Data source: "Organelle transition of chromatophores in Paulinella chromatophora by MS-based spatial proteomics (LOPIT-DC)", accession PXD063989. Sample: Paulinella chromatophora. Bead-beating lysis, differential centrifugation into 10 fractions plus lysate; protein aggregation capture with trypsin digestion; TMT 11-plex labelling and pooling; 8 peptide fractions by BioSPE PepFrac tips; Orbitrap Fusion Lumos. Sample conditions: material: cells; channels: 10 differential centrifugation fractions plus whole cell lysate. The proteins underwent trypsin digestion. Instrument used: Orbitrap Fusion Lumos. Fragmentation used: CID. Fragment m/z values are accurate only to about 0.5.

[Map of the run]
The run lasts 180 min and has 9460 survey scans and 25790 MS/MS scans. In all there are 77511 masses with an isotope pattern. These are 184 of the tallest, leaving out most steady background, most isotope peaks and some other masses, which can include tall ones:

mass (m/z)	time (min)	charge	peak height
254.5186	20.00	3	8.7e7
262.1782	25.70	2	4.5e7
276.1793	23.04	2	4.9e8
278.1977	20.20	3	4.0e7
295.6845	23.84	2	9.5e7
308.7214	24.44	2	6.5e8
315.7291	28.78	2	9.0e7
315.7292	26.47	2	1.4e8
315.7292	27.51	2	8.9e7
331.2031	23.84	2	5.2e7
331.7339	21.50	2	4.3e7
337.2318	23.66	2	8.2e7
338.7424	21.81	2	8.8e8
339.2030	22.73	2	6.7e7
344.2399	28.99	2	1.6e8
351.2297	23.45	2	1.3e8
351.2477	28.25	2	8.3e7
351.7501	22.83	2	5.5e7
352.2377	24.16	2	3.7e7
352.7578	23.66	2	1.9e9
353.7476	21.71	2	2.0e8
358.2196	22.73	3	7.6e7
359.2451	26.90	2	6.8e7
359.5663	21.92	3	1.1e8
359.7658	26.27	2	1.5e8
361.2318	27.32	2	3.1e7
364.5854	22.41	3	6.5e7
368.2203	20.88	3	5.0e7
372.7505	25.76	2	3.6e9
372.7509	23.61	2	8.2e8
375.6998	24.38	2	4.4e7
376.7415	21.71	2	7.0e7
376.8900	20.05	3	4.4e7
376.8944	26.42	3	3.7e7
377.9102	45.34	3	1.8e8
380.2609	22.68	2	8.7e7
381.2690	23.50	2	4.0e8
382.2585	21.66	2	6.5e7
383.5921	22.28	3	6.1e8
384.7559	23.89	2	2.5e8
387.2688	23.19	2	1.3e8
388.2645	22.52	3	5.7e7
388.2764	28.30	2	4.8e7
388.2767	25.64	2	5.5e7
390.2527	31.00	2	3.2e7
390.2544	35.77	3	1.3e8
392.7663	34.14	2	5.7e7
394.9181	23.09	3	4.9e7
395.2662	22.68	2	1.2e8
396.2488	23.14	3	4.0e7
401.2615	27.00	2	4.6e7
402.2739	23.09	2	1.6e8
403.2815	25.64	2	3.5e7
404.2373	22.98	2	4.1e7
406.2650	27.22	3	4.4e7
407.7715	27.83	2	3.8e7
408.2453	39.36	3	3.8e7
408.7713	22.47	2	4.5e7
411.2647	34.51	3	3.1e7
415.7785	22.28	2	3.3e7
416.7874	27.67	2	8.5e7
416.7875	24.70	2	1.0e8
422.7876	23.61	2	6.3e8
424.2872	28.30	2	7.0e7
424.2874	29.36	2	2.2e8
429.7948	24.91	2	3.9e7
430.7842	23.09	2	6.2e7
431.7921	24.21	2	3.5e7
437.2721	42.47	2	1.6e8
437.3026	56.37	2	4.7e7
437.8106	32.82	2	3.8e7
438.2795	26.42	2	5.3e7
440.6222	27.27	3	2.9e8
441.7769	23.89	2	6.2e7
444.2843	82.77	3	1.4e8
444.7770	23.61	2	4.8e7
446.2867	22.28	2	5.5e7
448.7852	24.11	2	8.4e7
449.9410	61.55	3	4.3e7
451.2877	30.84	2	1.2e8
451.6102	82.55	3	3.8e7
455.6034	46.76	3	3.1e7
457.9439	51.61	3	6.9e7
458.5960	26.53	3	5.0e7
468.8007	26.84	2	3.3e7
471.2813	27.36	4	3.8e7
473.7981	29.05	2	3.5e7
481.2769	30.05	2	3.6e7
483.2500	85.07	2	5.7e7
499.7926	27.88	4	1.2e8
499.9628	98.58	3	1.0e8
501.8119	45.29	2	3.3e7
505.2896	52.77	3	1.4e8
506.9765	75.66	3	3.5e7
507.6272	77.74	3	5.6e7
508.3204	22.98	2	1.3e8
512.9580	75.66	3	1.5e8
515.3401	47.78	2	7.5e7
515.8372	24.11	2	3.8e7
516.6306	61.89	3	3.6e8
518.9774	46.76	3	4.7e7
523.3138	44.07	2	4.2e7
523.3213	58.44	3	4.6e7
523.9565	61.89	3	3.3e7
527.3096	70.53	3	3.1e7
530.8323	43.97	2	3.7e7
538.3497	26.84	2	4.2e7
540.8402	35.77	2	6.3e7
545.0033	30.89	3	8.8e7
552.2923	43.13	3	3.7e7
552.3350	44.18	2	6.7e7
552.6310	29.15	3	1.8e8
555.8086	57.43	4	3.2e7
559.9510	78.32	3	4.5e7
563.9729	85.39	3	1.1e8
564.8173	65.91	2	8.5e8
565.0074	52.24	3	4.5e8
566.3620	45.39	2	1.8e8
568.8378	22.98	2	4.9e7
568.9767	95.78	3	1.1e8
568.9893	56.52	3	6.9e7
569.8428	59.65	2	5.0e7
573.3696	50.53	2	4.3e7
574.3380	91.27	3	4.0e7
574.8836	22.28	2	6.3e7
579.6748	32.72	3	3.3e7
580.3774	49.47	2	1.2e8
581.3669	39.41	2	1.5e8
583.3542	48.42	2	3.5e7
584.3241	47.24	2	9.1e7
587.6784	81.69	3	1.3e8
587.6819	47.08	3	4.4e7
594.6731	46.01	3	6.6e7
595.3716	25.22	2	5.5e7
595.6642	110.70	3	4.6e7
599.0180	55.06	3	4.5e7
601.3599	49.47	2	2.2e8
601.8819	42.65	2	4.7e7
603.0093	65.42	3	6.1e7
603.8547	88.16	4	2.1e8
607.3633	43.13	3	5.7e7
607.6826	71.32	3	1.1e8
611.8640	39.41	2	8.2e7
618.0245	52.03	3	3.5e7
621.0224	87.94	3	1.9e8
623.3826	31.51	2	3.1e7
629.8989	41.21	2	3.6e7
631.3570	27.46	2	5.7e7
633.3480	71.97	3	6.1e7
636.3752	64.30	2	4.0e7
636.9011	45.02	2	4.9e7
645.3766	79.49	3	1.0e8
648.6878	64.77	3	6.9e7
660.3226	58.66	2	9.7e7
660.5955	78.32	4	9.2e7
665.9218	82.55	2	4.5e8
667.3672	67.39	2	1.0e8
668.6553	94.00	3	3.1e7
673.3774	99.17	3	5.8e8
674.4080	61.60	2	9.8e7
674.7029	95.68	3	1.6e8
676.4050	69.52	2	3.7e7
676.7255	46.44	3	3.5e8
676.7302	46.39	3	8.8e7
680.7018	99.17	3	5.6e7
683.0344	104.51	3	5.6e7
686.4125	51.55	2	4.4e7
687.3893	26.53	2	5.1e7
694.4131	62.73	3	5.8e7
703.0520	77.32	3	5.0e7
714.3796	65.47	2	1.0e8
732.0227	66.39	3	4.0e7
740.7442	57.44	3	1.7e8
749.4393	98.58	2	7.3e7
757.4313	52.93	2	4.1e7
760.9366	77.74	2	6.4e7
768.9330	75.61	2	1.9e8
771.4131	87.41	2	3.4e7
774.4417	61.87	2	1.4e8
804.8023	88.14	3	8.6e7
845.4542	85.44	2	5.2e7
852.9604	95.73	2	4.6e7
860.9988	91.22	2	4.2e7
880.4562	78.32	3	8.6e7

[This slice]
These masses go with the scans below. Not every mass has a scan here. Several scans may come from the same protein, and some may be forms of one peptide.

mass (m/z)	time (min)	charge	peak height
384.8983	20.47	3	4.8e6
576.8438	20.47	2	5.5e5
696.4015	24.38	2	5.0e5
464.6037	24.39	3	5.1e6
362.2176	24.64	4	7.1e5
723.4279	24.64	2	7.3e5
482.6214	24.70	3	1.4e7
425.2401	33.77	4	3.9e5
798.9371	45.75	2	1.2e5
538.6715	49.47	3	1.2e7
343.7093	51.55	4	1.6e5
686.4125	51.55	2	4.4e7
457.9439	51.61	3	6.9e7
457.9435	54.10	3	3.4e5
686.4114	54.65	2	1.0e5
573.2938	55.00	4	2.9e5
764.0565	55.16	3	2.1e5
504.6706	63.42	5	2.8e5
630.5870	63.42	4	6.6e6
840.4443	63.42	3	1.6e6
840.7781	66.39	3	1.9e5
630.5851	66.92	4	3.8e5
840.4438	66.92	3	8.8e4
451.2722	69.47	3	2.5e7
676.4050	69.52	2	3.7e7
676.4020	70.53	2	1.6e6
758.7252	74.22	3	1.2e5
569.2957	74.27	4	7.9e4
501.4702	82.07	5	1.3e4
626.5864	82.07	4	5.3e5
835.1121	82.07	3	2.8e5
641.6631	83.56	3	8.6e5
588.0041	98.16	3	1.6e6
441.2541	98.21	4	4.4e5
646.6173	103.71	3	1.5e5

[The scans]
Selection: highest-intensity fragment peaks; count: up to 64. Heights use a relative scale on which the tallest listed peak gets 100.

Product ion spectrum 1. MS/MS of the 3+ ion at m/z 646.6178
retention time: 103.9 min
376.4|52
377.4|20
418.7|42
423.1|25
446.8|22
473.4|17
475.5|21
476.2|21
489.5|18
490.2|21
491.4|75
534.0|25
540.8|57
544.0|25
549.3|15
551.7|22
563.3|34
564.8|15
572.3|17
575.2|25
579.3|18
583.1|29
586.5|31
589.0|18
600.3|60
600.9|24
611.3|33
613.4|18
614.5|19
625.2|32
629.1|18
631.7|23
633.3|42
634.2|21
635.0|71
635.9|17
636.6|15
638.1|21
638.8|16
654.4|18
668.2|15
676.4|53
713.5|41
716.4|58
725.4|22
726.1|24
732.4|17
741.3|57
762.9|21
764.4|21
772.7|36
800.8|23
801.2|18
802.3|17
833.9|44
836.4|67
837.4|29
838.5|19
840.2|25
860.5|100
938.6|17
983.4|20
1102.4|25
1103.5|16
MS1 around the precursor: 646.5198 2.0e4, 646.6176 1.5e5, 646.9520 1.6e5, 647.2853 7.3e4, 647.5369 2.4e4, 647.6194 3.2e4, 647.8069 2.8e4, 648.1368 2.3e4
Peak assignments: 611.3 -> y5; 1102.4 -> y9; 551.7 -> y9(2+); 631.7 -> y10(2+); 563.3 -> b2; 676.4 -> b3; 836.4 -> b4; 983.4 -> b5; 540.8 -> b6-18(2+); 837.4 -> b4 M+1; 1103.5 -> y9 M+1
Rank 1: (tmt)-FWIC(cam)FDNDSM(ox)DSR, probability 80%; alternatively other, probability 20%
Protein: DUF2996 domain-containing protein (PCC_0846, B1X5N7, Paulinella chromatophora), if the peptide is right

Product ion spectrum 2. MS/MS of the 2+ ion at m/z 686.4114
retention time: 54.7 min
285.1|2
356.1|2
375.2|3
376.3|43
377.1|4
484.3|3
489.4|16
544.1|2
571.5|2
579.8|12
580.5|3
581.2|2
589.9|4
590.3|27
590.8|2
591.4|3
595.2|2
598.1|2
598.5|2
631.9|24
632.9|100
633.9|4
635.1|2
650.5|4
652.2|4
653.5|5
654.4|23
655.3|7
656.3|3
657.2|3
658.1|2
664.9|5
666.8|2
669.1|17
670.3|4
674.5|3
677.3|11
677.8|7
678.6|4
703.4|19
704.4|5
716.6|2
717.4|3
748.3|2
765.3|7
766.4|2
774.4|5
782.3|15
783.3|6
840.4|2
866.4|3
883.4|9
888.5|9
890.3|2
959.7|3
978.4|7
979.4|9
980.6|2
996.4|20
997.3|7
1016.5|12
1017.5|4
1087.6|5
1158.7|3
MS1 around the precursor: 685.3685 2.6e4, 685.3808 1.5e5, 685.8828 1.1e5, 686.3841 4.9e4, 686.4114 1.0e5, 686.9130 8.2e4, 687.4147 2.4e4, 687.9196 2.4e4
Peak assignments: 376.3 -> y1; 489.4 -> y2; 590.3 -> y3; 703.4 -> y4; 774.4 -> y5; 888.5 -> y6; 959.7 -> y7; 1016.5 -> y8; 1087.6 -> y9; 1158.7 -> y10; 579.8 -> y10(2+); 285.1 -> b3; 356.1 -> b4; 484.3 -> b6; 669.1 -> b8; 782.3 -> b9; 883.4 -> b10; 996.4 -> b11; 581.2 -> b7-17; 652.2 -> b8-17; 765.3 -> b9-17; 866.4 -> b10-17; 978.4 -> b11-18; 979.4 -> b11-17; 677.3 -> precursor-18(2+); 377.1 -> y1 M+1; 670.3 -> b8 M+1; 704.4 -> y4 M+1; 766.4 -> b9-17 M+1; 783.3 -> b9 M+1; 980.6 -> b11-17 M+1; 997.3 -> b11 M+1; 1017.5 -> y8 M+1
Rank 1: NVAAGANAITLK(tmt), probability 99%
Protein: Chaperonin GroEL (groEL, B1X3Z7, Paulinella chromatophora)

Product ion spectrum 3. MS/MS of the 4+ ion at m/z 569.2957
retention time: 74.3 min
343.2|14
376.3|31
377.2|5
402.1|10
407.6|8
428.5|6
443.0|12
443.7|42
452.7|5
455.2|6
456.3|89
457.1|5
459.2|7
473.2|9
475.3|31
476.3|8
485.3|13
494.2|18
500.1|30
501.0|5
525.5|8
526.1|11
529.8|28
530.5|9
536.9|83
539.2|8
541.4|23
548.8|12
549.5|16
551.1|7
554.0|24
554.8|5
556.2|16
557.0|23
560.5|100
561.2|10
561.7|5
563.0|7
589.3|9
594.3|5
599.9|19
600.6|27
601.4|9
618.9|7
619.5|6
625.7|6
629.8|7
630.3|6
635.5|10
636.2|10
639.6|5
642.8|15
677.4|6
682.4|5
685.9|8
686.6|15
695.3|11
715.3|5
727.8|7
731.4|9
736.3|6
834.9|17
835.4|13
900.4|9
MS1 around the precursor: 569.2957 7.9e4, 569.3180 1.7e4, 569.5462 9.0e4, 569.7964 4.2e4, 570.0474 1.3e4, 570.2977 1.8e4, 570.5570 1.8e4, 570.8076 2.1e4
Peak assignments: 376.3 -> y1; 475.3 -> y2; 677.4 -> y4; 549.5 -> y8(2+); 599.9 -> y9(2+); 635.5 -> y10(2+); 685.9 -> y11(2+); 402.1 -> b4; 473.2 -> b5; 452.7 -> b10(2+); 695.3 -> b15(2+); 834.9 -> b18(2+); 900.4 -> b19(2+); 455.2 -> b5-18; 443.7 -> b10-18(2+) or y6(2+); 589.3 -> b13(2+) or y3-17; 377.2 -> y1 M+1; 476.3 -> y2 M+1
Rank 1: TNDAAGDGTTTATVLAHAMVK(tmt), probability 99%
Protein: Chaperonin GroEL (groEL, B1X3Z7, Paulinella chromatophora)

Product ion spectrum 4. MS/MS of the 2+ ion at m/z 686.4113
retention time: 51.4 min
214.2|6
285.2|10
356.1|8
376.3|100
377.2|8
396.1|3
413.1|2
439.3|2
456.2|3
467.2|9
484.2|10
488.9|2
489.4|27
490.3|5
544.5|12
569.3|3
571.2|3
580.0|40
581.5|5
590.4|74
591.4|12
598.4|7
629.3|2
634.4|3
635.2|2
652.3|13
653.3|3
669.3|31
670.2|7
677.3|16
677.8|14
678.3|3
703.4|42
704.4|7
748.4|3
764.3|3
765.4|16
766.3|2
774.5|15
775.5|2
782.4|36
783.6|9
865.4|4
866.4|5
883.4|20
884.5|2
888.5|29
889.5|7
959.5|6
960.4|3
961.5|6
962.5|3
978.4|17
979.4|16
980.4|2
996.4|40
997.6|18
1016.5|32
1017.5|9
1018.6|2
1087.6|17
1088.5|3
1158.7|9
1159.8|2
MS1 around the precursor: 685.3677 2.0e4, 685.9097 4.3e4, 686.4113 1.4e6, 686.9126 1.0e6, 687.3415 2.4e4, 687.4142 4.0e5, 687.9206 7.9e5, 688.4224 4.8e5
The same precursor as scan 2, but 3 min earlier. The peaks in common include that scan's y4, y5, y6, y7, y8, y9, y10 and y10(2+).
Peak assignments: 376.3 -> y1; 489.4 -> y2; 590.4 -> y3; 703.4 -> y4; 774.5 -> y5; 888.5 -> y6; 959.5 -> y7; 1016.5 -> y8; 1087.6 -> y9; 544.5 -> y9(2+); 1158.7 -> y10; 580.0 -> y10(2+); 214.2 -> b2; 285.2 -> b3; 356.1 -> b4; 413.1 -> b5; 484.2 -> b6; 669.3 -> b8; 782.4 -> b9; 883.4 -> b10; 996.4 -> b11; 396.1 -> b5-17; 467.2 -> b6-17; 652.3 -> b8-17; 764.3 -> b9-18; 765.4 -> b9-17; 865.4 -> b10-18; 866.4 -> b10-17; 978.4 -> b11-18; 456.2 -> a6; 677.3 -> precursor-18(2+); 377.2 -> y1 M+1; 490.3 -> y2 M+1; 591.4 -> y3 M+1; 653.3 -> b8-17 M+1; 670.2 -> b8 M+1; 704.4 -> y4 M+1; 766.3 -> b9-17 M+1; 775.5 -> y5 M+1; 884.5 -> b10 M+1; 889.5 -> y6 M+1; 960.4 -> y7 M+1; 997.6 -> b11 M+1; 1017.5 -> y8 M+1; 1088.5 -> y9 M+1; 1159.8 -> y10 M+1
Rank 1: NVAAGANAITLK(tmt), probability 99%
Protein: Chaperonin GroEL (groEL, B1X3Z7, Paulinella chromatophora)

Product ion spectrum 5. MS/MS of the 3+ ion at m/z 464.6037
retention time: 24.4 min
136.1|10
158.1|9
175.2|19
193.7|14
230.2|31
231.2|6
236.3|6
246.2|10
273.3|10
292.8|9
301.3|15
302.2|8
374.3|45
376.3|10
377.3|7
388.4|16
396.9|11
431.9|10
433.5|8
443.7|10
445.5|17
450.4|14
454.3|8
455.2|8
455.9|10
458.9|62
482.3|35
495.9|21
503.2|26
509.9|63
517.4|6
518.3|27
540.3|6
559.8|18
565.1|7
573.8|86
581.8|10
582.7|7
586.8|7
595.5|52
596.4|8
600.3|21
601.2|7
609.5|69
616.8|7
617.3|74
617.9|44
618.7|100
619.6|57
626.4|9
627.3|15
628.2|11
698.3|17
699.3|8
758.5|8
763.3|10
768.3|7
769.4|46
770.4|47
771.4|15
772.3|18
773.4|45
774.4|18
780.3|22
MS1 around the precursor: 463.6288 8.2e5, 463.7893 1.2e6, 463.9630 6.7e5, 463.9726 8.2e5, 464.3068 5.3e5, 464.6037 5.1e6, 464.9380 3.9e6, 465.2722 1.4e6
Peak assignments: 175.2 -> y1; 246.2 -> y2; 374.3 -> y3; 503.2 -> y4; 617.3 -> y5; 780.3 -> y6; 193.7 -> b1(2+); 388.4 -> b4(2+); 445.5 -> b5(2+); 509.9 -> b6(2+); 573.8 -> b7(2+); 609.5 -> b8(2+); 158.1 -> y1-17; 482.3 -> b2-17; 595.5 -> b3-17; 758.5 -> b4-17; 600.3 -> y5-17 or b8-18(2+); 458.9 -> precursor-18(3+); 136.1 -> imm. Y; 596.4 -> b3-17 M+1
Rank 1: (tmt)-RIIYNEQAR, probability 99%
Protein: Chaperonin GroEL (groEL, B1X3Z7, Paulinella chromatophora)

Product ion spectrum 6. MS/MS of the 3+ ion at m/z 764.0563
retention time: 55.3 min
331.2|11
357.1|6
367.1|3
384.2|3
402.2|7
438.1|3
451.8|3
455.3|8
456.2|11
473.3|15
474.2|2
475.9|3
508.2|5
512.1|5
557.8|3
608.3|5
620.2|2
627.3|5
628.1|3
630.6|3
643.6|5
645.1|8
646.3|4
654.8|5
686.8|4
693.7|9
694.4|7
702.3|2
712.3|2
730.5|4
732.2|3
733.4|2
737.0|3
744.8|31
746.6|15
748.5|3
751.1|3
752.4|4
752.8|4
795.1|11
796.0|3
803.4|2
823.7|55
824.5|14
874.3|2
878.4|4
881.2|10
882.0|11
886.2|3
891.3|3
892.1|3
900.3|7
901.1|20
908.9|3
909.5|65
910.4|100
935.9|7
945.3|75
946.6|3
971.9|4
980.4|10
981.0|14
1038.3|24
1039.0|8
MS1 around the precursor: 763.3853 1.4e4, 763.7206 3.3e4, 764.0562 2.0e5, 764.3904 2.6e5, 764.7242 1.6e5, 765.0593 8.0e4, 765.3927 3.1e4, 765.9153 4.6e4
Relative to scan 3, the neutral mass is about 15.99 Da heavier. The peaks in common include scan 3's b4 and b5. Shifted by that mass, divided by the ion's charge: scan 3's y10(2+) to 643.6.
Peak assignments: 643.6 -> y10(2+); 744.8 -> y12(2+); 795.1 -> y13(2+); 823.7 -> y14(2+); 881.2 -> y15(2+); 909.5 -> y16(2+); 945.3 -> y17(2+); 981.0 -> y18(2+); 1038.3 -> y19(2+); 331.2 -> b3; 402.2 -> b4; 473.3 -> b5; 702.3 -> b8; 803.4 -> b9; 384.2 -> b4-18; 455.3 -> b5-18; 456.2 -> b5-17; 627.3 -> b7-18; 693.7 -> y11(2+) or y4; 474.2 -> b5 M+1
Rank 1: TNDAAGDGTTTATVLAHAM(ox)VK(tmt), probability 98%
Protein: Chaperonin GroEL (groEL, B1X3Z7, Paulinella chromatophora)

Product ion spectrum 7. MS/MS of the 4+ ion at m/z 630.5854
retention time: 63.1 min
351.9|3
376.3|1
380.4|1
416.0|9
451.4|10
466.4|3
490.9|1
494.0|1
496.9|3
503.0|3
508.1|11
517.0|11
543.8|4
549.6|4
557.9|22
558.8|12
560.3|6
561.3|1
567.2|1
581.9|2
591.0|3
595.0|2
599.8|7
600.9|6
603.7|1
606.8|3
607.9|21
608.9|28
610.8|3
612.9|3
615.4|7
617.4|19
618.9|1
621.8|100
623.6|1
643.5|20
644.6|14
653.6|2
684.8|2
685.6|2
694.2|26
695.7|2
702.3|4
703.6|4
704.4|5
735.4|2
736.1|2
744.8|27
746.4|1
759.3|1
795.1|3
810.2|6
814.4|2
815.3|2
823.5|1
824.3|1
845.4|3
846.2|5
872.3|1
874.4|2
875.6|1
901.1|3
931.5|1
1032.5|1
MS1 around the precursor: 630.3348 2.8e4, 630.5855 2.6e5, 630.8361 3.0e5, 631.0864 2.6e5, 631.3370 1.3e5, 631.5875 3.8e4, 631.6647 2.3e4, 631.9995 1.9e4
Compared with scan 6, this peptide measures about 229.17 Da heavier. Shared peaks include scan 6's y10(2+) and y13(2+). Moved by the same mass: that scan's b3 to 560.3, b5 to 702.3.
Peak assignments: 416.0 -> y5(2+); 451.4 -> y6(2+); 508.1 -> y7(2+); 607.9 -> y9(2+); 643.5 -> y10(2+); 694.2 -> y11(2+); 795.1 -> y13(2+); 560.3 -> b3; 702.3 -> b5; 874.4 -> b7; 517.0 -> b9(2+); 845.4 -> b16(2+); 608.9 -> b11-18(2+); 744.8 -> y12(2+) or b14-18(2+); 561.3 -> b3 M+1
Rank 1: (tmt)-TNDAAGDGTTTATVLAHAM(ox)VK(tmt), probability 98%
Protein: Chaperonin GroEL (groEL, B1X3Z7, Paulinella chromatophora)

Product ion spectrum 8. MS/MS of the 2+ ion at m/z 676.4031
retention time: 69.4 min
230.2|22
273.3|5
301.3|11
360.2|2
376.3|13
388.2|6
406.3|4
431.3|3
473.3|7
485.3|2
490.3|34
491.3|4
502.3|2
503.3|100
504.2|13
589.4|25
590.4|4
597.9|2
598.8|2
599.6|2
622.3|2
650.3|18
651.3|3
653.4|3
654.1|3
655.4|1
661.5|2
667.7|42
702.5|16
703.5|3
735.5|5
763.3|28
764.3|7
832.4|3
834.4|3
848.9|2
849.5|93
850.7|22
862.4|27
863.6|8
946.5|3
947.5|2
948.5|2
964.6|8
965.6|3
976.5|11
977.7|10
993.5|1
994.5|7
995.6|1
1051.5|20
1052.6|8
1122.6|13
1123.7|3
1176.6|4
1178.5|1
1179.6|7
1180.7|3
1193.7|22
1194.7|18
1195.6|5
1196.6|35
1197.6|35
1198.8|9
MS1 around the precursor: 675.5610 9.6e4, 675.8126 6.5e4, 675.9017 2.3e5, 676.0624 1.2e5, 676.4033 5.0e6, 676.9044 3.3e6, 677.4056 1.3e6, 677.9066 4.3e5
Peak assignments: 376.3 -> y1; 490.3 -> y2; 589.4 -> y3; 702.5 -> y4; 849.5 -> y5; 964.6 -> y6; 1051.5 -> y7; 301.3 -> b1; 388.2 -> b2; 503.3 -> b3; 650.3 -> b4; 763.3 -> b5; 862.4 -> b6; 976.5 -> b7; 473.3 -> y2-17; 946.5 -> y6-18; 485.3 -> b3-18; 273.3 -> a1; 360.2 -> a2; 735.5 -> a5; 667.7 -> precursor-18(2+); 491.3 -> y2 M+1; 504.2 -> b3 M+1; 590.4 -> y3 M+1; 651.3 -> b4 M+1; 703.5 -> y4 M+1; 764.3 -> b5 M+1; 850.7 -> y5 M+1; 863.6 -> b6 M+1; 965.6 -> y6 M+1; 1052.6 -> y7 M+1
Rank 1: (tmt)-ASDFLVNK(tmt), probability 99%
Protein: Chaperonin GroEL (groEL, B1X3Z7, Paulinella chromatophora)

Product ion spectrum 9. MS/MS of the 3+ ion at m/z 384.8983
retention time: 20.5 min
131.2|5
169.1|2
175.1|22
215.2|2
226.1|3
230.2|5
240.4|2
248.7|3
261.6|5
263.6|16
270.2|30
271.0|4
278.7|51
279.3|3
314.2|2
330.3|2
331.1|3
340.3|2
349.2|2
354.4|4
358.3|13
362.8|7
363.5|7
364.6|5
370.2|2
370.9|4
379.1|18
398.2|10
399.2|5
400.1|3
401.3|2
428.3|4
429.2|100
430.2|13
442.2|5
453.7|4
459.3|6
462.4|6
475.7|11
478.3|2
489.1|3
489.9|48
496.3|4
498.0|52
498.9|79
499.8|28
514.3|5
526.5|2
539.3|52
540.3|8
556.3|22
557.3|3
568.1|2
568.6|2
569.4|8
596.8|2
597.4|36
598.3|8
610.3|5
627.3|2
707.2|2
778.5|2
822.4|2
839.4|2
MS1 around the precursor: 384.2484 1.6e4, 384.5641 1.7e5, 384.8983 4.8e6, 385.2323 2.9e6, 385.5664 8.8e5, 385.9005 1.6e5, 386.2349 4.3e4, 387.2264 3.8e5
Peak assignments: 175.1 -> y1; 331.1 -> y2; 459.3 -> y3; 556.3 -> y4; 278.7 -> y4(2+); 362.8 -> y6(2+); 398.2 -> y7(2+); 358.3 -> b1; 429.2 -> b2; 526.5 -> b3; 263.6 -> b3(2+); 597.4 -> b4; 489.9 -> b7(2+); 610.3 -> y5-17; 379.1 -> precursor-18(3+); 430.2 -> b2 M+1; 557.3 -> y4 M+1; 598.3 -> b4 M+1
Rank 1: (tmt)-QAPAPQRR, probability 99%
Protein: Phycobiliprotein ApcE (apcE, B1X3X8, Paulinella chromatophora)

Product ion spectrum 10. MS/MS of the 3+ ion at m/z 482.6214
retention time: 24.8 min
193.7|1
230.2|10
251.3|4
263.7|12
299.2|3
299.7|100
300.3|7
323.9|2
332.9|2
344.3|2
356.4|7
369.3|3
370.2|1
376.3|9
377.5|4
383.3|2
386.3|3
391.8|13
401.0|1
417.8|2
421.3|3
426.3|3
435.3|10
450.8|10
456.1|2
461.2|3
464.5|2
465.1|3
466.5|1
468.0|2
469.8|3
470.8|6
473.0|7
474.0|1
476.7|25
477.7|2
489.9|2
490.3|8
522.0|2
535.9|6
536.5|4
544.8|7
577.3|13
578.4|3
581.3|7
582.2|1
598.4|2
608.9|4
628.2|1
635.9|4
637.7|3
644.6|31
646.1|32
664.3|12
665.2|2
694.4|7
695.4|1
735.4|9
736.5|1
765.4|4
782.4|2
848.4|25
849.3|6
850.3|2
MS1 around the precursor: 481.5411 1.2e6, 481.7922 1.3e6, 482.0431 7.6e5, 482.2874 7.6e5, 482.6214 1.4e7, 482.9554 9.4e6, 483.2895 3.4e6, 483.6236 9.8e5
Peak assignments: 376.3 -> y1; 490.3 -> y2; 577.3 -> y3; 664.3 -> y4; 735.4 -> y5; 848.4 -> y6; 386.3 -> b1; 598.4 -> b3; 299.7 -> b3(2+); 782.4 -> b5; 391.8 -> b5(2+); 435.3 -> b6(2+); 535.9 -> b8(2+); 581.3 -> b3-17; 694.4 -> b4-17; 765.4 -> b5-17; 476.7 -> precursor-18(3+); 578.4 -> y3 M+1; 582.2 -> b3-17 M+1; 665.2 -> y4 M+1; 695.4 -> b4-17 M+1; 736.5 -> y5 M+1; 849.3 -> y6 M+1
Rank 1: (tmt)-RPDLASSNK(tmt), probability 99%
Protein: Phycobiliprotein ApcE (apcE, B1X3X8, Paulinella chromatophora)

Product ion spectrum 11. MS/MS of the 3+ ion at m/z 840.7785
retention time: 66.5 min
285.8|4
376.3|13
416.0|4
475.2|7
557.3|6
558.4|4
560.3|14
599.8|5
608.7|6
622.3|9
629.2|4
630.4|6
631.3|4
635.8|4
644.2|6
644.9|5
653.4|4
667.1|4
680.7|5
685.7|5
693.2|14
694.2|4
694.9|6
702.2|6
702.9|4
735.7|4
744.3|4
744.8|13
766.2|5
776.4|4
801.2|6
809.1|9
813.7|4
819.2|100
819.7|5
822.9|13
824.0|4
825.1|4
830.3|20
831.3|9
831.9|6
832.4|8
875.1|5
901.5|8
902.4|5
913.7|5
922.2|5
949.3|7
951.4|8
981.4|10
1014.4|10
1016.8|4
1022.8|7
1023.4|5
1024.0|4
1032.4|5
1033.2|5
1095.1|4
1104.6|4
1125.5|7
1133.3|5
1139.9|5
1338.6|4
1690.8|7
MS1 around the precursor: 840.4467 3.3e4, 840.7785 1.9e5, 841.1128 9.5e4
Peak assignments: 376.3 -> y1; 475.2 -> y2; 622.3 -> y3; 693.2 -> y4; 830.3 -> y5; 901.5 -> y6; 557.3 -> y8(2+); 1095.1 -> y20(2+); 560.3 -> b3; 702.2 -> b5; 1032.4 -> b9; 1133.3 -> b10; 653.4 -> b12(2+); 608.7 -> b11-18(2+); 694.9 -> b13-18(2+); 1014.4 -> y7 or b9-18; 694.2 -> y4 M+1; 831.3 -> y5 M+1; 902.4 -> y6 M+1; 1033.2 -> b9 M+1
Rank 1: (tmt)-TNDAAGDGTTTATVLAHAM(ox)VK(tmt) as its M+1 isotope, probability 99%
Protein: Chaperonin GroEL (groEL, B1X3Z7, Paulinella chromatophora)

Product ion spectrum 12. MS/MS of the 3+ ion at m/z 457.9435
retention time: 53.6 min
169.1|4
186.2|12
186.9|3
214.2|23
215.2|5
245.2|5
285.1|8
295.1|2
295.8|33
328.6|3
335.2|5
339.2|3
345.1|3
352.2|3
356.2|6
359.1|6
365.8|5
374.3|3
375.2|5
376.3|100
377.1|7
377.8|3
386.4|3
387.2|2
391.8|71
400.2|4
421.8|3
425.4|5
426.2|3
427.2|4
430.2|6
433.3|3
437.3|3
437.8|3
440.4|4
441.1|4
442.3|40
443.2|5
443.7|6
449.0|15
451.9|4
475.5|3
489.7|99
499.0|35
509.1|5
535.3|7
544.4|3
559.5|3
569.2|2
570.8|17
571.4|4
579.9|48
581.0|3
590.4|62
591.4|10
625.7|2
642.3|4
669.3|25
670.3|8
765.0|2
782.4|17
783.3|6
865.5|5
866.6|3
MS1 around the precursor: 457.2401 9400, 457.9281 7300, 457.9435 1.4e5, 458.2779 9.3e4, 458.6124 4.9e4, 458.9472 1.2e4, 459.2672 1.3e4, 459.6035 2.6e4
Same neutral mass as scan 2, at another charge. Shared peaks include scan 2's b3, b4, b8, b9, y1, y3 and y10(2+).
Peak assignments: 376.3 -> y1; 590.4 -> y3; 295.8 -> y3(2+); 544.4 -> y9(2+); 579.9 -> y10(2+); 214.2 -> b2; 285.1 -> b3; 356.2 -> b4; 669.3 -> b8; 782.4 -> b9; 391.8 -> b9(2+); 442.3 -> b10(2+); 499.0 -> b11(2+); 570.8 -> y10-18(2+); 339.2 -> b4-17; 865.5 -> b10-18; 489.7 -> b11-18(2+); 186.2 -> a2; 377.1 -> y1 M+1; 591.4 -> y3 M+1; 670.3 -> b8 M+1; 783.3 -> b9 M+1; 866.6 -> b10-18 M+1
Rank 1: NVAAGANAITLK(tmt), probability 99%
Protein: Chaperonin GroEL (groEL, B1X3Z7, Paulinella chromatophora)

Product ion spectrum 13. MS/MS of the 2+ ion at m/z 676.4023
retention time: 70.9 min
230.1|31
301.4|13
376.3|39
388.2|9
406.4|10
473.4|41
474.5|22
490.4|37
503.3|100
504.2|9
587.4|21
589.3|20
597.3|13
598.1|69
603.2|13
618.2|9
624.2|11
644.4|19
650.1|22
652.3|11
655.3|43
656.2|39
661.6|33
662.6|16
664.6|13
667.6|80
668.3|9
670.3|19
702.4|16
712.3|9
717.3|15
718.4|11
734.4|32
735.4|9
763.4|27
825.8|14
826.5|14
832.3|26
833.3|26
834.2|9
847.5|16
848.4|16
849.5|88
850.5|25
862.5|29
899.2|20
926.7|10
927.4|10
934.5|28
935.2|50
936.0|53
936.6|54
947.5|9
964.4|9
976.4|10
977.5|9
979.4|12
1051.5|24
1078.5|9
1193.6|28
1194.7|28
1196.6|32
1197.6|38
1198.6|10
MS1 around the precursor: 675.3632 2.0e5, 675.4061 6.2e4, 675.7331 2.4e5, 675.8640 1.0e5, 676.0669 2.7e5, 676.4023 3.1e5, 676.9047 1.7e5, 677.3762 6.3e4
The same precursor as scan 8, but 2 min later. Recurring here: scan 8's b7, y1, y2, y3, y4, y5, y6 and y7.
Peak assignments: 376.3 -> y1; 490.4 -> y2; 589.3 -> y3; 702.4 -> y4; 849.5 -> y5; 964.4 -> y6; 1051.5 -> y7; 388.2 -> b2; 503.3 -> b3; 763.4 -> b5; 862.5 -> b6; 976.4 -> b7; 947.5 -> y6-17; 667.6 -> precursor-18(2+); 504.2 -> b3 M+1; 850.5 -> y5 M+1
Rank 1: (tmt)-ASDFLVNK(tmt), probability 99%
Protein: Chaperonin GroEL (groEL, B1X3Z7, Paulinella chromatophora)

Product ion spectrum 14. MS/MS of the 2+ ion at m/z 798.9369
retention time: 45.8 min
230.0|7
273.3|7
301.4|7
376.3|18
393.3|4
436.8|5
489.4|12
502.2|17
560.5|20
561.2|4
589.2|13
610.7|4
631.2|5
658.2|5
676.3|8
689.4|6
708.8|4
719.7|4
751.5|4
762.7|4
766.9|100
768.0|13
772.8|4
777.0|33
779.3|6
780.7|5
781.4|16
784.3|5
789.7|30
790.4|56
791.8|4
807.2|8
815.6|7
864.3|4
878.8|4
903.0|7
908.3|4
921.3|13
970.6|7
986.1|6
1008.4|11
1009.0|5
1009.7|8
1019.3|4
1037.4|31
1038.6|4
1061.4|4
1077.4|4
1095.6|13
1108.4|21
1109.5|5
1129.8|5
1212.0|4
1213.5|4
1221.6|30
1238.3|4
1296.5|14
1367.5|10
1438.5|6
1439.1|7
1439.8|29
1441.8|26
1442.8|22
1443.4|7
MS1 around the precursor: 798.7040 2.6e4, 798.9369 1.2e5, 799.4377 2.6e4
Peak assignments: 376.3 -> y1; 489.4 -> y2; 560.5 -> y3; 689.4 -> y4; 790.4 -> y5; 921.3 -> y6; 1008.4 -> y7; 1095.6 -> y8; 1296.5 -> y10; 502.2 -> b3; 589.2 -> b4; 676.3 -> b5; 807.2 -> b6; 908.3 -> b7; 1037.4 -> b8; 1108.4 -> b9; 1221.6 -> b10; 658.2 -> b5-18; 1019.3 -> b8-18; 273.3 -> a1; 561.2 -> a4; 779.3 -> a6; 789.7 -> precursor-18(2+); 1038.6 -> b8 M+1; 1109.5 -> b9 M+1
Rank 1: (tmt)-ASNSSMTEALK(tmt), probability 99%
Protein: Phycobiliprotein ApcE (apcE, B1X3X8, Paulinella chromatophora)

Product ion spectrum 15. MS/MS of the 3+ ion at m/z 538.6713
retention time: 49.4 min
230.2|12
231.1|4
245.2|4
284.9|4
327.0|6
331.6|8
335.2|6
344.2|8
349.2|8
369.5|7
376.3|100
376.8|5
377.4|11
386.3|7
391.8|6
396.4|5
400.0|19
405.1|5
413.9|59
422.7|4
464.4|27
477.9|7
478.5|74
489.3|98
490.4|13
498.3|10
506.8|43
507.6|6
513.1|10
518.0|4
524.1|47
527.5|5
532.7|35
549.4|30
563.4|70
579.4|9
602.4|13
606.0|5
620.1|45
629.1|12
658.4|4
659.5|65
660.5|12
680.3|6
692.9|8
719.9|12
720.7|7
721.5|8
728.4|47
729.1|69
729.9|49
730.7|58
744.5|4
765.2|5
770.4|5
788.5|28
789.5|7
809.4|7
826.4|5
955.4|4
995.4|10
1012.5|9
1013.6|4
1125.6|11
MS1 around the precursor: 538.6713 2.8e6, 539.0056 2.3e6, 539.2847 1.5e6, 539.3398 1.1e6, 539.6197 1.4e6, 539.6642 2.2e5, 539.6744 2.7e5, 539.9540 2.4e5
Peak assignments: 376.3 -> y1; 489.3 -> y2; 245.2 -> y2(2+); 602.4 -> y3; 659.5 -> y4; 788.5 -> y5; 386.3 -> b1; 349.2 -> b4(2+); 826.4 -> b5; 413.9 -> b5(2+); 955.4 -> b6; 478.5 -> b6(2+); 1012.5 -> b7; 506.8 -> b7(2+); 1125.6 -> b8; 563.4 -> b8(2+); 620.1 -> b9(2+); 606.0 -> y9-18(2+); 579.4 -> b3-17; 680.3 -> b4-17; 498.3 -> b7-17(2+) or b7-18(2+); 532.7 -> precursor-18(3+); 490.4 -> y2 M+1; 660.5 -> y4 M+1; 789.5 -> y5 M+1; 1013.6 -> b7 M+1
Rank 1: (tmt)-RPITEEGLIK(tmt), probability 99%
Protein: Phycobiliprotein ApcE (apcE, B1X3X8, Paulinella chromatophora)

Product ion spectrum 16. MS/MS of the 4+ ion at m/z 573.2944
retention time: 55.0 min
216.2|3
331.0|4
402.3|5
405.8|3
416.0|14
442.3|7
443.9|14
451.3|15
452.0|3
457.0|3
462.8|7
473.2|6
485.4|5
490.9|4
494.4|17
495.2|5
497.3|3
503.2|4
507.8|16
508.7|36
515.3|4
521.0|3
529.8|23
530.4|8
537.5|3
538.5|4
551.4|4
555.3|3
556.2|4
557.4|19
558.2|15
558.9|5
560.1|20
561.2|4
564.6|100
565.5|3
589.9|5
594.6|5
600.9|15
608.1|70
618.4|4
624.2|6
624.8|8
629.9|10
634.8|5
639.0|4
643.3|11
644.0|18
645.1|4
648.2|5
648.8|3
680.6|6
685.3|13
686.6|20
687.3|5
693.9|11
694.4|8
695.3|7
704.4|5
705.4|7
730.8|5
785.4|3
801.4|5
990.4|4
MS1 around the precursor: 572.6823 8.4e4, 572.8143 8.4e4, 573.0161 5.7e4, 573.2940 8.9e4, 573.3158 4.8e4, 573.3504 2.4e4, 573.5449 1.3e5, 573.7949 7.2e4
Peak assignments: 416.0 -> y5(2+); 608.1 -> y9(2+); 216.2 -> b2; 402.3 -> b4; 443.9 -> b10-18(2+); 494.4 -> b11-18(2+); 629.9 -> b14-18(2+); 685.3 -> b8-17 or y11-18(2+); 686.6 -> b15-18(2+) or y19-18(3+); 693.9 -> y11(2+) or y4
Rank 1: TNDAAGDGTTTATVLAHAM(ox)VK(tmt), probability 95%
Protein: Chaperonin GroEL (groEL, B1X3Z7, Paulinella chromatophora)

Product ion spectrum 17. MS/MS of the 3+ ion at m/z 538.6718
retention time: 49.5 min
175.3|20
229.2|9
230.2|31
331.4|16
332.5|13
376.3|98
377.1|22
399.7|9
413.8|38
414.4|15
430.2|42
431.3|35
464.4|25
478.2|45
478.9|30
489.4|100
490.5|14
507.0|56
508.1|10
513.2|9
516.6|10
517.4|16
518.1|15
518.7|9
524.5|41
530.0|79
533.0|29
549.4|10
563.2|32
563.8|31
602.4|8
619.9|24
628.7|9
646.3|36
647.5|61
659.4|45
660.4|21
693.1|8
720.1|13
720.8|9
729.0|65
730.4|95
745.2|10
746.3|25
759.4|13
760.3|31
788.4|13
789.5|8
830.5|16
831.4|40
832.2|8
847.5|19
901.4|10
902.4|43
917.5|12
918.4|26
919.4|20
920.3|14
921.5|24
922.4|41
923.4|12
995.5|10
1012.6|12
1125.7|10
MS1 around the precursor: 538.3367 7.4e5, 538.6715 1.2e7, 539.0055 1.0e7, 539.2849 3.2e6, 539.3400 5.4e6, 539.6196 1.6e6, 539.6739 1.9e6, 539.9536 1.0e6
Same precursor as scan 15 and at about the same time. Recurring here: scan 15's b8, b8(2+), b9(2+), y1, y2, y3, y4 and y5.
Peak assignments: 376.3 -> y1; 489.4 -> y2; 602.4 -> y3; 659.4 -> y4; 788.4 -> y5; 917.5 -> y6; 413.8 -> b5(2+); 478.2 -> b6(2+); 1012.6 -> b7; 507.0 -> b7(2+); 1125.7 -> b8; 563.2 -> b8(2+); 619.9 -> b9(2+); 533.0 -> precursor-18(3+); 377.1 -> y1 M+1; 490.5 -> y2 M+1; 660.4 -> y4 M+1; 789.5 -> y5 M+1
Rank 1: (tmt)-RPITEEGLIK(tmt), probability 99%
Protein: Phycobiliprotein ApcE (apcE, B1X3X8, Paulinella chromatophora)

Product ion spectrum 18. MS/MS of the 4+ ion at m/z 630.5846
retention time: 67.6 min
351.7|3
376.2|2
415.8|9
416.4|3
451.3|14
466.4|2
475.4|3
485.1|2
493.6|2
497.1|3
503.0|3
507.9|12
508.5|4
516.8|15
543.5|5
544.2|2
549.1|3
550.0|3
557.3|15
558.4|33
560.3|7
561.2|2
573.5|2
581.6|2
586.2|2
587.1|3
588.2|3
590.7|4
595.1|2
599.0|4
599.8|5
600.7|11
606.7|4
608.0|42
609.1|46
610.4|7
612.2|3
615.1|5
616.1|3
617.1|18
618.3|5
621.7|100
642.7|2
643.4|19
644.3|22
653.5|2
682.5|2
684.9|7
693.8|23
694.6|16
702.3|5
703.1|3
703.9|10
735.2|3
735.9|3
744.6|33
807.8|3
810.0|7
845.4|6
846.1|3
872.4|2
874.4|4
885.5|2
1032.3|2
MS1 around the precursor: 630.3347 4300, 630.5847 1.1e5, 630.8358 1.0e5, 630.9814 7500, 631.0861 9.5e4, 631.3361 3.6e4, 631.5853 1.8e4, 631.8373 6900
The same precursor as scan 7, but 5 min later. Shared peaks include scan 7's b7, b9(2+), y5(2+), y6(2+), y7(2+), y9(2+), y10(2+) and y11(2+).
Peak assignments: 376.2 -> y1; 475.4 -> y2; 415.8 -> y5(2+); 451.3 -> y6(2+); 507.9 -> y7(2+); 557.3 -> y8(2+); 608.0 -> y9(2+); 643.4 -> y10(2+); 693.8 -> y11(2+); 744.6 -> y12(2+); 560.3 -> b3; 702.3 -> b5; 874.4 -> b7; 1032.3 -> b9; 516.8 -> b9(2+); 703.9 -> b13(2+); 558.4 -> b10-18(2+); 609.1 -> b11-18(2+); 644.3 -> b12-18(2+); 561.2 -> b3 M+1; 703.1 -> b5 M+1
Rank 1: (tmt)-TNDAAGDGTTTATVLAHAM(ox)VK(tmt), probability 95%
Protein: Chaperonin GroEL (groEL, B1X3Z7, Paulinella chromatophora)

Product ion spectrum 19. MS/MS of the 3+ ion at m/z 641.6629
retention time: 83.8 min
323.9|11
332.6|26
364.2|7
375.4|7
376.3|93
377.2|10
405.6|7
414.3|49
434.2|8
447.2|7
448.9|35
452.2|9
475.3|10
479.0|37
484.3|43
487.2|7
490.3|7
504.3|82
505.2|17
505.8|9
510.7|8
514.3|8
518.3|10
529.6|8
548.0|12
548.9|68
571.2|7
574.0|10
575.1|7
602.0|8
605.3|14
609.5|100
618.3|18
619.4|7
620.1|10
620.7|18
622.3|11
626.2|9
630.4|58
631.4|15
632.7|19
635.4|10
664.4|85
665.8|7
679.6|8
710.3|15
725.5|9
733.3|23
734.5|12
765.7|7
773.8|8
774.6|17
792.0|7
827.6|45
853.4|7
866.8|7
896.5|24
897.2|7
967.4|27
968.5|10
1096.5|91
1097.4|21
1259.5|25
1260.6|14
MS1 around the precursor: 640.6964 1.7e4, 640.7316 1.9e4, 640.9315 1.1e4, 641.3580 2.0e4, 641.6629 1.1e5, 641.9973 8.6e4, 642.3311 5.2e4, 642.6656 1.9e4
Peak assignments: 376.3 -> y1; 504.3 -> y2; 664.4 -> y3; 332.6 -> y3(2+); 827.6 -> y4; 414.3 -> y4(2+); 479.0 -> y5(2+); 514.3 -> y6(2+); 733.3 -> b4; 896.5 -> b5; 448.9 -> b5(2+); 967.4 -> b6; 484.3 -> b6(2+); 1096.5 -> b7; 548.9 -> b7(2+); 1259.5 -> b8; 630.4 -> b8(2+); 710.3 -> b9(2+); 774.6 -> b10(2+); 475.3 -> b6-18(2+); 377.2 -> y1 M+1; 505.2 -> y2 M+1; 734.5 -> b4 M+1; 968.5 -> b6 M+1; 1097.4 -> b7 M+1; 1260.6 -> b8 M+1
Rank 1: (tmt)-INFEYAEYC(cam)QK(tmt), probability 99%
Protein: CO2 hydration (PCC_0917, B1X5V7, Paulinella chromatophora)

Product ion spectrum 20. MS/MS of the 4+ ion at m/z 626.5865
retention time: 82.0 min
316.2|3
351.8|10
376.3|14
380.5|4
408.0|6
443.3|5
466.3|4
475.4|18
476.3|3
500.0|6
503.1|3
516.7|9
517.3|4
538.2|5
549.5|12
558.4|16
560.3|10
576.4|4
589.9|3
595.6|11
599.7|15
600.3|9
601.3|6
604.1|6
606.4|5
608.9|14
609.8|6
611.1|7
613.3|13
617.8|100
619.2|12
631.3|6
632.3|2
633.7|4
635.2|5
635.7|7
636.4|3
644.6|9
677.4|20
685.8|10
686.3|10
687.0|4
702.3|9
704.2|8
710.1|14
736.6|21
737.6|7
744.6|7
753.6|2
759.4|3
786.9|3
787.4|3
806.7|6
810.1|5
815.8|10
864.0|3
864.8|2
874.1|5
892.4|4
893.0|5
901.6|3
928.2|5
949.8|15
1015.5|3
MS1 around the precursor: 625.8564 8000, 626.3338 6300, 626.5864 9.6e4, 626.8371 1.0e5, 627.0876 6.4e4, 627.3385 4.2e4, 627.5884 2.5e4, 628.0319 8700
Against scan 3, the neutral mass is about 229.16 Da heavier. Recurring here: scan 3's y1, y2, y4, y8(2+) and y11(2+). Shifted by that mass, divided by the ion's charge: scan 3's b4 to 631.3, b5 to 702.3, b18(2+) to 949.8.
Peak assignments: 376.3 -> y1; 475.4 -> y2; 606.4 -> y3; 677.4 -> y4; 549.5 -> y8(2+); 685.8 -> y11(2+); 736.6 -> y12(2+); 786.9 -> y13(2+); 815.8 -> y14(2+); 901.6 -> y16(2+); 560.3 -> b3; 631.3 -> b4; 702.3 -> b5; 351.8 -> b5(2+); 759.4 -> b6; 516.7 -> b9(2+); 617.8 -> b11(2+); 949.8 -> b18(2+); 613.3 -> b4-18; 558.4 -> b10-18(2+); 608.9 -> b11-18(2+); 476.3 -> y2 M+1; 632.3 -> b4 M+1
Rank 1: (tmt)-TNDAAGDGTTTATVLAHAMVK(tmt), probability 99%
Protein: Chaperonin GroEL (groEL, B1X3Z7, Paulinella chromatophora)

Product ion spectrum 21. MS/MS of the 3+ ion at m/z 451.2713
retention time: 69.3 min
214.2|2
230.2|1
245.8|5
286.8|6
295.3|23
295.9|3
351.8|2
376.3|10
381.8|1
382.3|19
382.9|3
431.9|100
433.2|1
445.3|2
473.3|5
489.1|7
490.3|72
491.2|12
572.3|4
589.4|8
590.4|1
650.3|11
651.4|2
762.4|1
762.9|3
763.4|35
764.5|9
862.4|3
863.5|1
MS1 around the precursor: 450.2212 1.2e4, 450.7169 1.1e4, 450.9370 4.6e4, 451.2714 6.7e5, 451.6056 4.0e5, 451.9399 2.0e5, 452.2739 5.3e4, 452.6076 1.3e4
The same neutral mass as scan 8, at another charge and at about the same time. Recurring here: that scan's b4, b5, b6, y1, y2 and y3.
Peak assignments: 376.3 -> y1; 490.3 -> y2; 245.8 -> y2(2+); 589.4 -> y3; 295.3 -> y3(2+); 650.3 -> b4; 763.4 -> b5; 382.3 -> b5(2+); 862.4 -> b6; 431.9 -> b6(2+); 473.3 -> y2-17; 572.3 -> y3-17; 491.2 -> y2 M+1; 590.4 -> y3 M+1; 651.4 -> b4 M+1; 764.5 -> b5 M+1; 863.5 -> b6 M+1
Rank 1: (tmt)-ASDFLVNK(tmt), probability 99%
Protein: Chaperonin GroEL (groEL, B1X3Z7, Paulinella chromatophora)

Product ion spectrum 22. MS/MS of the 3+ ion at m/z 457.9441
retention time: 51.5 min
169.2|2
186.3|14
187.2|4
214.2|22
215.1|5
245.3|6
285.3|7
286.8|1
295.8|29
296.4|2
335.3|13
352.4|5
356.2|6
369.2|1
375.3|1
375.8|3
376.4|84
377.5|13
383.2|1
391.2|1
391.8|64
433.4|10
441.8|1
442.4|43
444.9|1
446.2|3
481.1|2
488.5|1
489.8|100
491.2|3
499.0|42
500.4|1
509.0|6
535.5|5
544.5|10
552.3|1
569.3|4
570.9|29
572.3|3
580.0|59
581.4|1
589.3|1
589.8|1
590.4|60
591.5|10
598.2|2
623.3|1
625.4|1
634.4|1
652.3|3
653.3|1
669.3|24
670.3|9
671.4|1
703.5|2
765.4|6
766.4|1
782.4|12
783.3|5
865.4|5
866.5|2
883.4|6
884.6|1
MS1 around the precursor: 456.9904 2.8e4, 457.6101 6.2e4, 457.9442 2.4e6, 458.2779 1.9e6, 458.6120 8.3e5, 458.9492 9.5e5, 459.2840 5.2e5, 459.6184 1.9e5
Same precursor as scan 12, but 2 min earlier. Shared peaks include scan 12's b9(2+), b10(2+), b11(2+), y1, y3, y3(2+), y9(2+) and y10(2+).
Peak assignments: 376.4 -> y1; 245.3 -> y2(2+); 590.4 -> y3; 295.8 -> y3(2+); 352.4 -> y4(2+); 509.0 -> y8(2+); 544.5 -> y9(2+); 580.0 -> y10(2+); 214.2 -> b2; 285.3 -> b3; 356.2 -> b4; 669.3 -> b8; 335.3 -> b8(2+); 782.4 -> b9; 391.8 -> b9(2+); 883.4 -> b10; 442.4 -> b10(2+); 499.0 -> b11(2+); 535.5 -> y9-18(2+); 570.9 -> y10-18(2+); 865.4 -> b10-18; 433.4 -> b10-18(2+); 186.3 -> a2; 489.8 -> b11-18(2+) or y2; 377.5 -> y1 M+1; 591.5 -> y3 M+1; 670.3 -> b8 M+1; 783.3 -> b9 M+1; 866.5 -> b10-18 M+1; 884.6 -> b10 M+1
Rank 1: NVAAGANAITLK(tmt), probability 99%
Protein: Chaperonin GroEL (groEL, B1X3Z7, Paulinella chromatophora)

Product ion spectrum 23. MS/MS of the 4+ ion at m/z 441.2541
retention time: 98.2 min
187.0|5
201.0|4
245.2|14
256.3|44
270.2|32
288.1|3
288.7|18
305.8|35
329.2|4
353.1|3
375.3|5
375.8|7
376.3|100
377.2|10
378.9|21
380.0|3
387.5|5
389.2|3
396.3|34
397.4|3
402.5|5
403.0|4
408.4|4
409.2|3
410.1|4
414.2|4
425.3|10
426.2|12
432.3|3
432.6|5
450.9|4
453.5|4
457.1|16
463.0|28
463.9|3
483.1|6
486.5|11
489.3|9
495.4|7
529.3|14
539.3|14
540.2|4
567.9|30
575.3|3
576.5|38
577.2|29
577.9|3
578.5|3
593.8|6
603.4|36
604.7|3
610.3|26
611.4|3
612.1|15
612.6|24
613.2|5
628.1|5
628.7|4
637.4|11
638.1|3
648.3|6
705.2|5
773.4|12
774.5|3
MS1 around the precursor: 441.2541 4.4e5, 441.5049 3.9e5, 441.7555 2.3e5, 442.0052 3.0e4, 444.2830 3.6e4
Peak assignments: 376.3 -> y1; 489.3 -> y2; 245.2 -> y2(2+); 288.7 -> y3(2+); 495.4 -> y7(2+); 577.2 -> y8(2+); 612.6 -> y9(2+); 329.2 -> b3; 426.2 -> b4; 539.3 -> b5; 270.2 -> b5(2+); 610.3 -> b6; 305.8 -> b6(2+); 773.4 -> b7; 529.3 -> b10(2+); 593.8 -> b11(2+); 637.4 -> b12(2+); 486.5 -> y7-18(2+); 567.9 -> y8-18(2+); 603.4 -> y9-18(2+); 377.2 -> y1 M+1; 540.2 -> b5 M+1; 611.4 -> b6 M+1
Rank 1: TLNPLAYANVESIK(tmt), probability 99%
Protein: Phycobiliprotein ApcE (apcE, B1X3X8, Paulinella chromatophora)

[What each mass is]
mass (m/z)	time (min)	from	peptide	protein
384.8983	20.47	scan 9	(tmt)-QAPAPQRR	apcE
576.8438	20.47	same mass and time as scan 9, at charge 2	(tmt)-QAPAPQRR	apcE
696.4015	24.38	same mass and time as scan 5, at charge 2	(tmt)-RIIYNEQAR	groEL
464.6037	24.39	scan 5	(tmt)-RIIYNEQAR	groEL
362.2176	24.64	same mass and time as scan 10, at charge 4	(tmt)-RPDLASSNK(tmt)	apcE
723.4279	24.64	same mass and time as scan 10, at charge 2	(tmt)-RPDLASSNK(tmt)	apcE
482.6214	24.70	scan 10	(tmt)-RPDLASSNK(tmt)	apcE
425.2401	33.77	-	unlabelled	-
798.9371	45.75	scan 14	(tmt)-ASNSSMTEALK(tmt)	apcE
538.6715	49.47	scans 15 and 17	(tmt)-RPITEEGLIK(tmt)	apcE
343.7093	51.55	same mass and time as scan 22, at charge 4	NVAAGANAITLK(tmt)	groEL
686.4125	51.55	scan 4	NVAAGANAITLK(tmt)	groEL
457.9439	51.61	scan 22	NVAAGANAITLK(tmt)	groEL
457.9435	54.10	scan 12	NVAAGANAITLK(tmt)	groEL
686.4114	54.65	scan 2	NVAAGANAITLK(tmt)	groEL
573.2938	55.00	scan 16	TNDAAGDGTTTATVLAHAM(ox)VK(tmt)	groEL
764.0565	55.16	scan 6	TNDAAGDGTTTATVLAHAM(ox)VK(tmt)	groEL
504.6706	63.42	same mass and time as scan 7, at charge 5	(tmt)-TNDAAGDGTTTATVLAHAM(ox)VK(tmt)	groEL
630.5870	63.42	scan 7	(tmt)-TNDAAGDGTTTATVLAHAM(ox)VK(tmt)	groEL
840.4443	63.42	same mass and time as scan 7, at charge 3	(tmt)-TNDAAGDGTTTATVLAHAM(ox)VK(tmt)	groEL
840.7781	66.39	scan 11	(tmt)-TNDAAGDGTTTATVLAHAM(ox)VK(tmt) as its M+1 isotope	groEL
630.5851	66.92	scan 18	(tmt)-TNDAAGDGTTTATVLAHAM(ox)VK(tmt)	groEL
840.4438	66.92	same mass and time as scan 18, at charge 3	(tmt)-TNDAAGDGTTTATVLAHAM(ox)VK(tmt)	groEL
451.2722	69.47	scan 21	(tmt)-ASDFLVNK(tmt)	groEL
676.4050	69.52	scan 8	(tmt)-ASDFLVNK(tmt)	groEL
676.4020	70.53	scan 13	(tmt)-ASDFLVNK(tmt)	groEL
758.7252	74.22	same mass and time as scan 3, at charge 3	TNDAAGDGTTTATVLAHAMVK(tmt)	groEL
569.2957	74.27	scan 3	TNDAAGDGTTTATVLAHAMVK(tmt)	groEL
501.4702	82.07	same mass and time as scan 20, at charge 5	(tmt)-TNDAAGDGTTTATVLAHAMVK(tmt)	groEL
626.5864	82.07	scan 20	(tmt)-TNDAAGDGTTTATVLAHAMVK(tmt)	groEL
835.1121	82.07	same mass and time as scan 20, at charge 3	(tmt)-TNDAAGDGTTTATVLAHAMVK(tmt)	groEL
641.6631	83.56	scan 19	(tmt)-INFEYAEYC(cam)QK(tmt)	CO2 hydration (B1X5V7)
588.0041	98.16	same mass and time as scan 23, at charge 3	TLNPLAYANVESIK(tmt)	apcE
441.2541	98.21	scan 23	TLNPLAYANVESIK(tmt)	apcE
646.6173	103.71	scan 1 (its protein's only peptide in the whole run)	(tmt)-FWIC(cam)FDNDSM(ox)DSR (uncertain)	DUF2996 domain-containing protein (B1X5N7), if the peptide is right (rests on one peptide)

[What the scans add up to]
- Scans 2, 3, 4, 5, 6, 7, 8, 11, 12, 13, 16, 18, 20, 21 and 22: 4 peptides of Chaperonin GroEL (groEL, B1X3Z7, Paulinella chromatophora). These scans cover residues 4-12, 80-100, 105-116 and 122-129 of its 545 residues.
- Scans 9, 10, 14, 15, 17 and 23: 5 peptides of Phycobiliprotein ApcE (apcE, B1X3X8, Paulinella chromatophora). These scans cover residues 691-713, 762-769, 814-824 and 845-854 of its 1003 residues.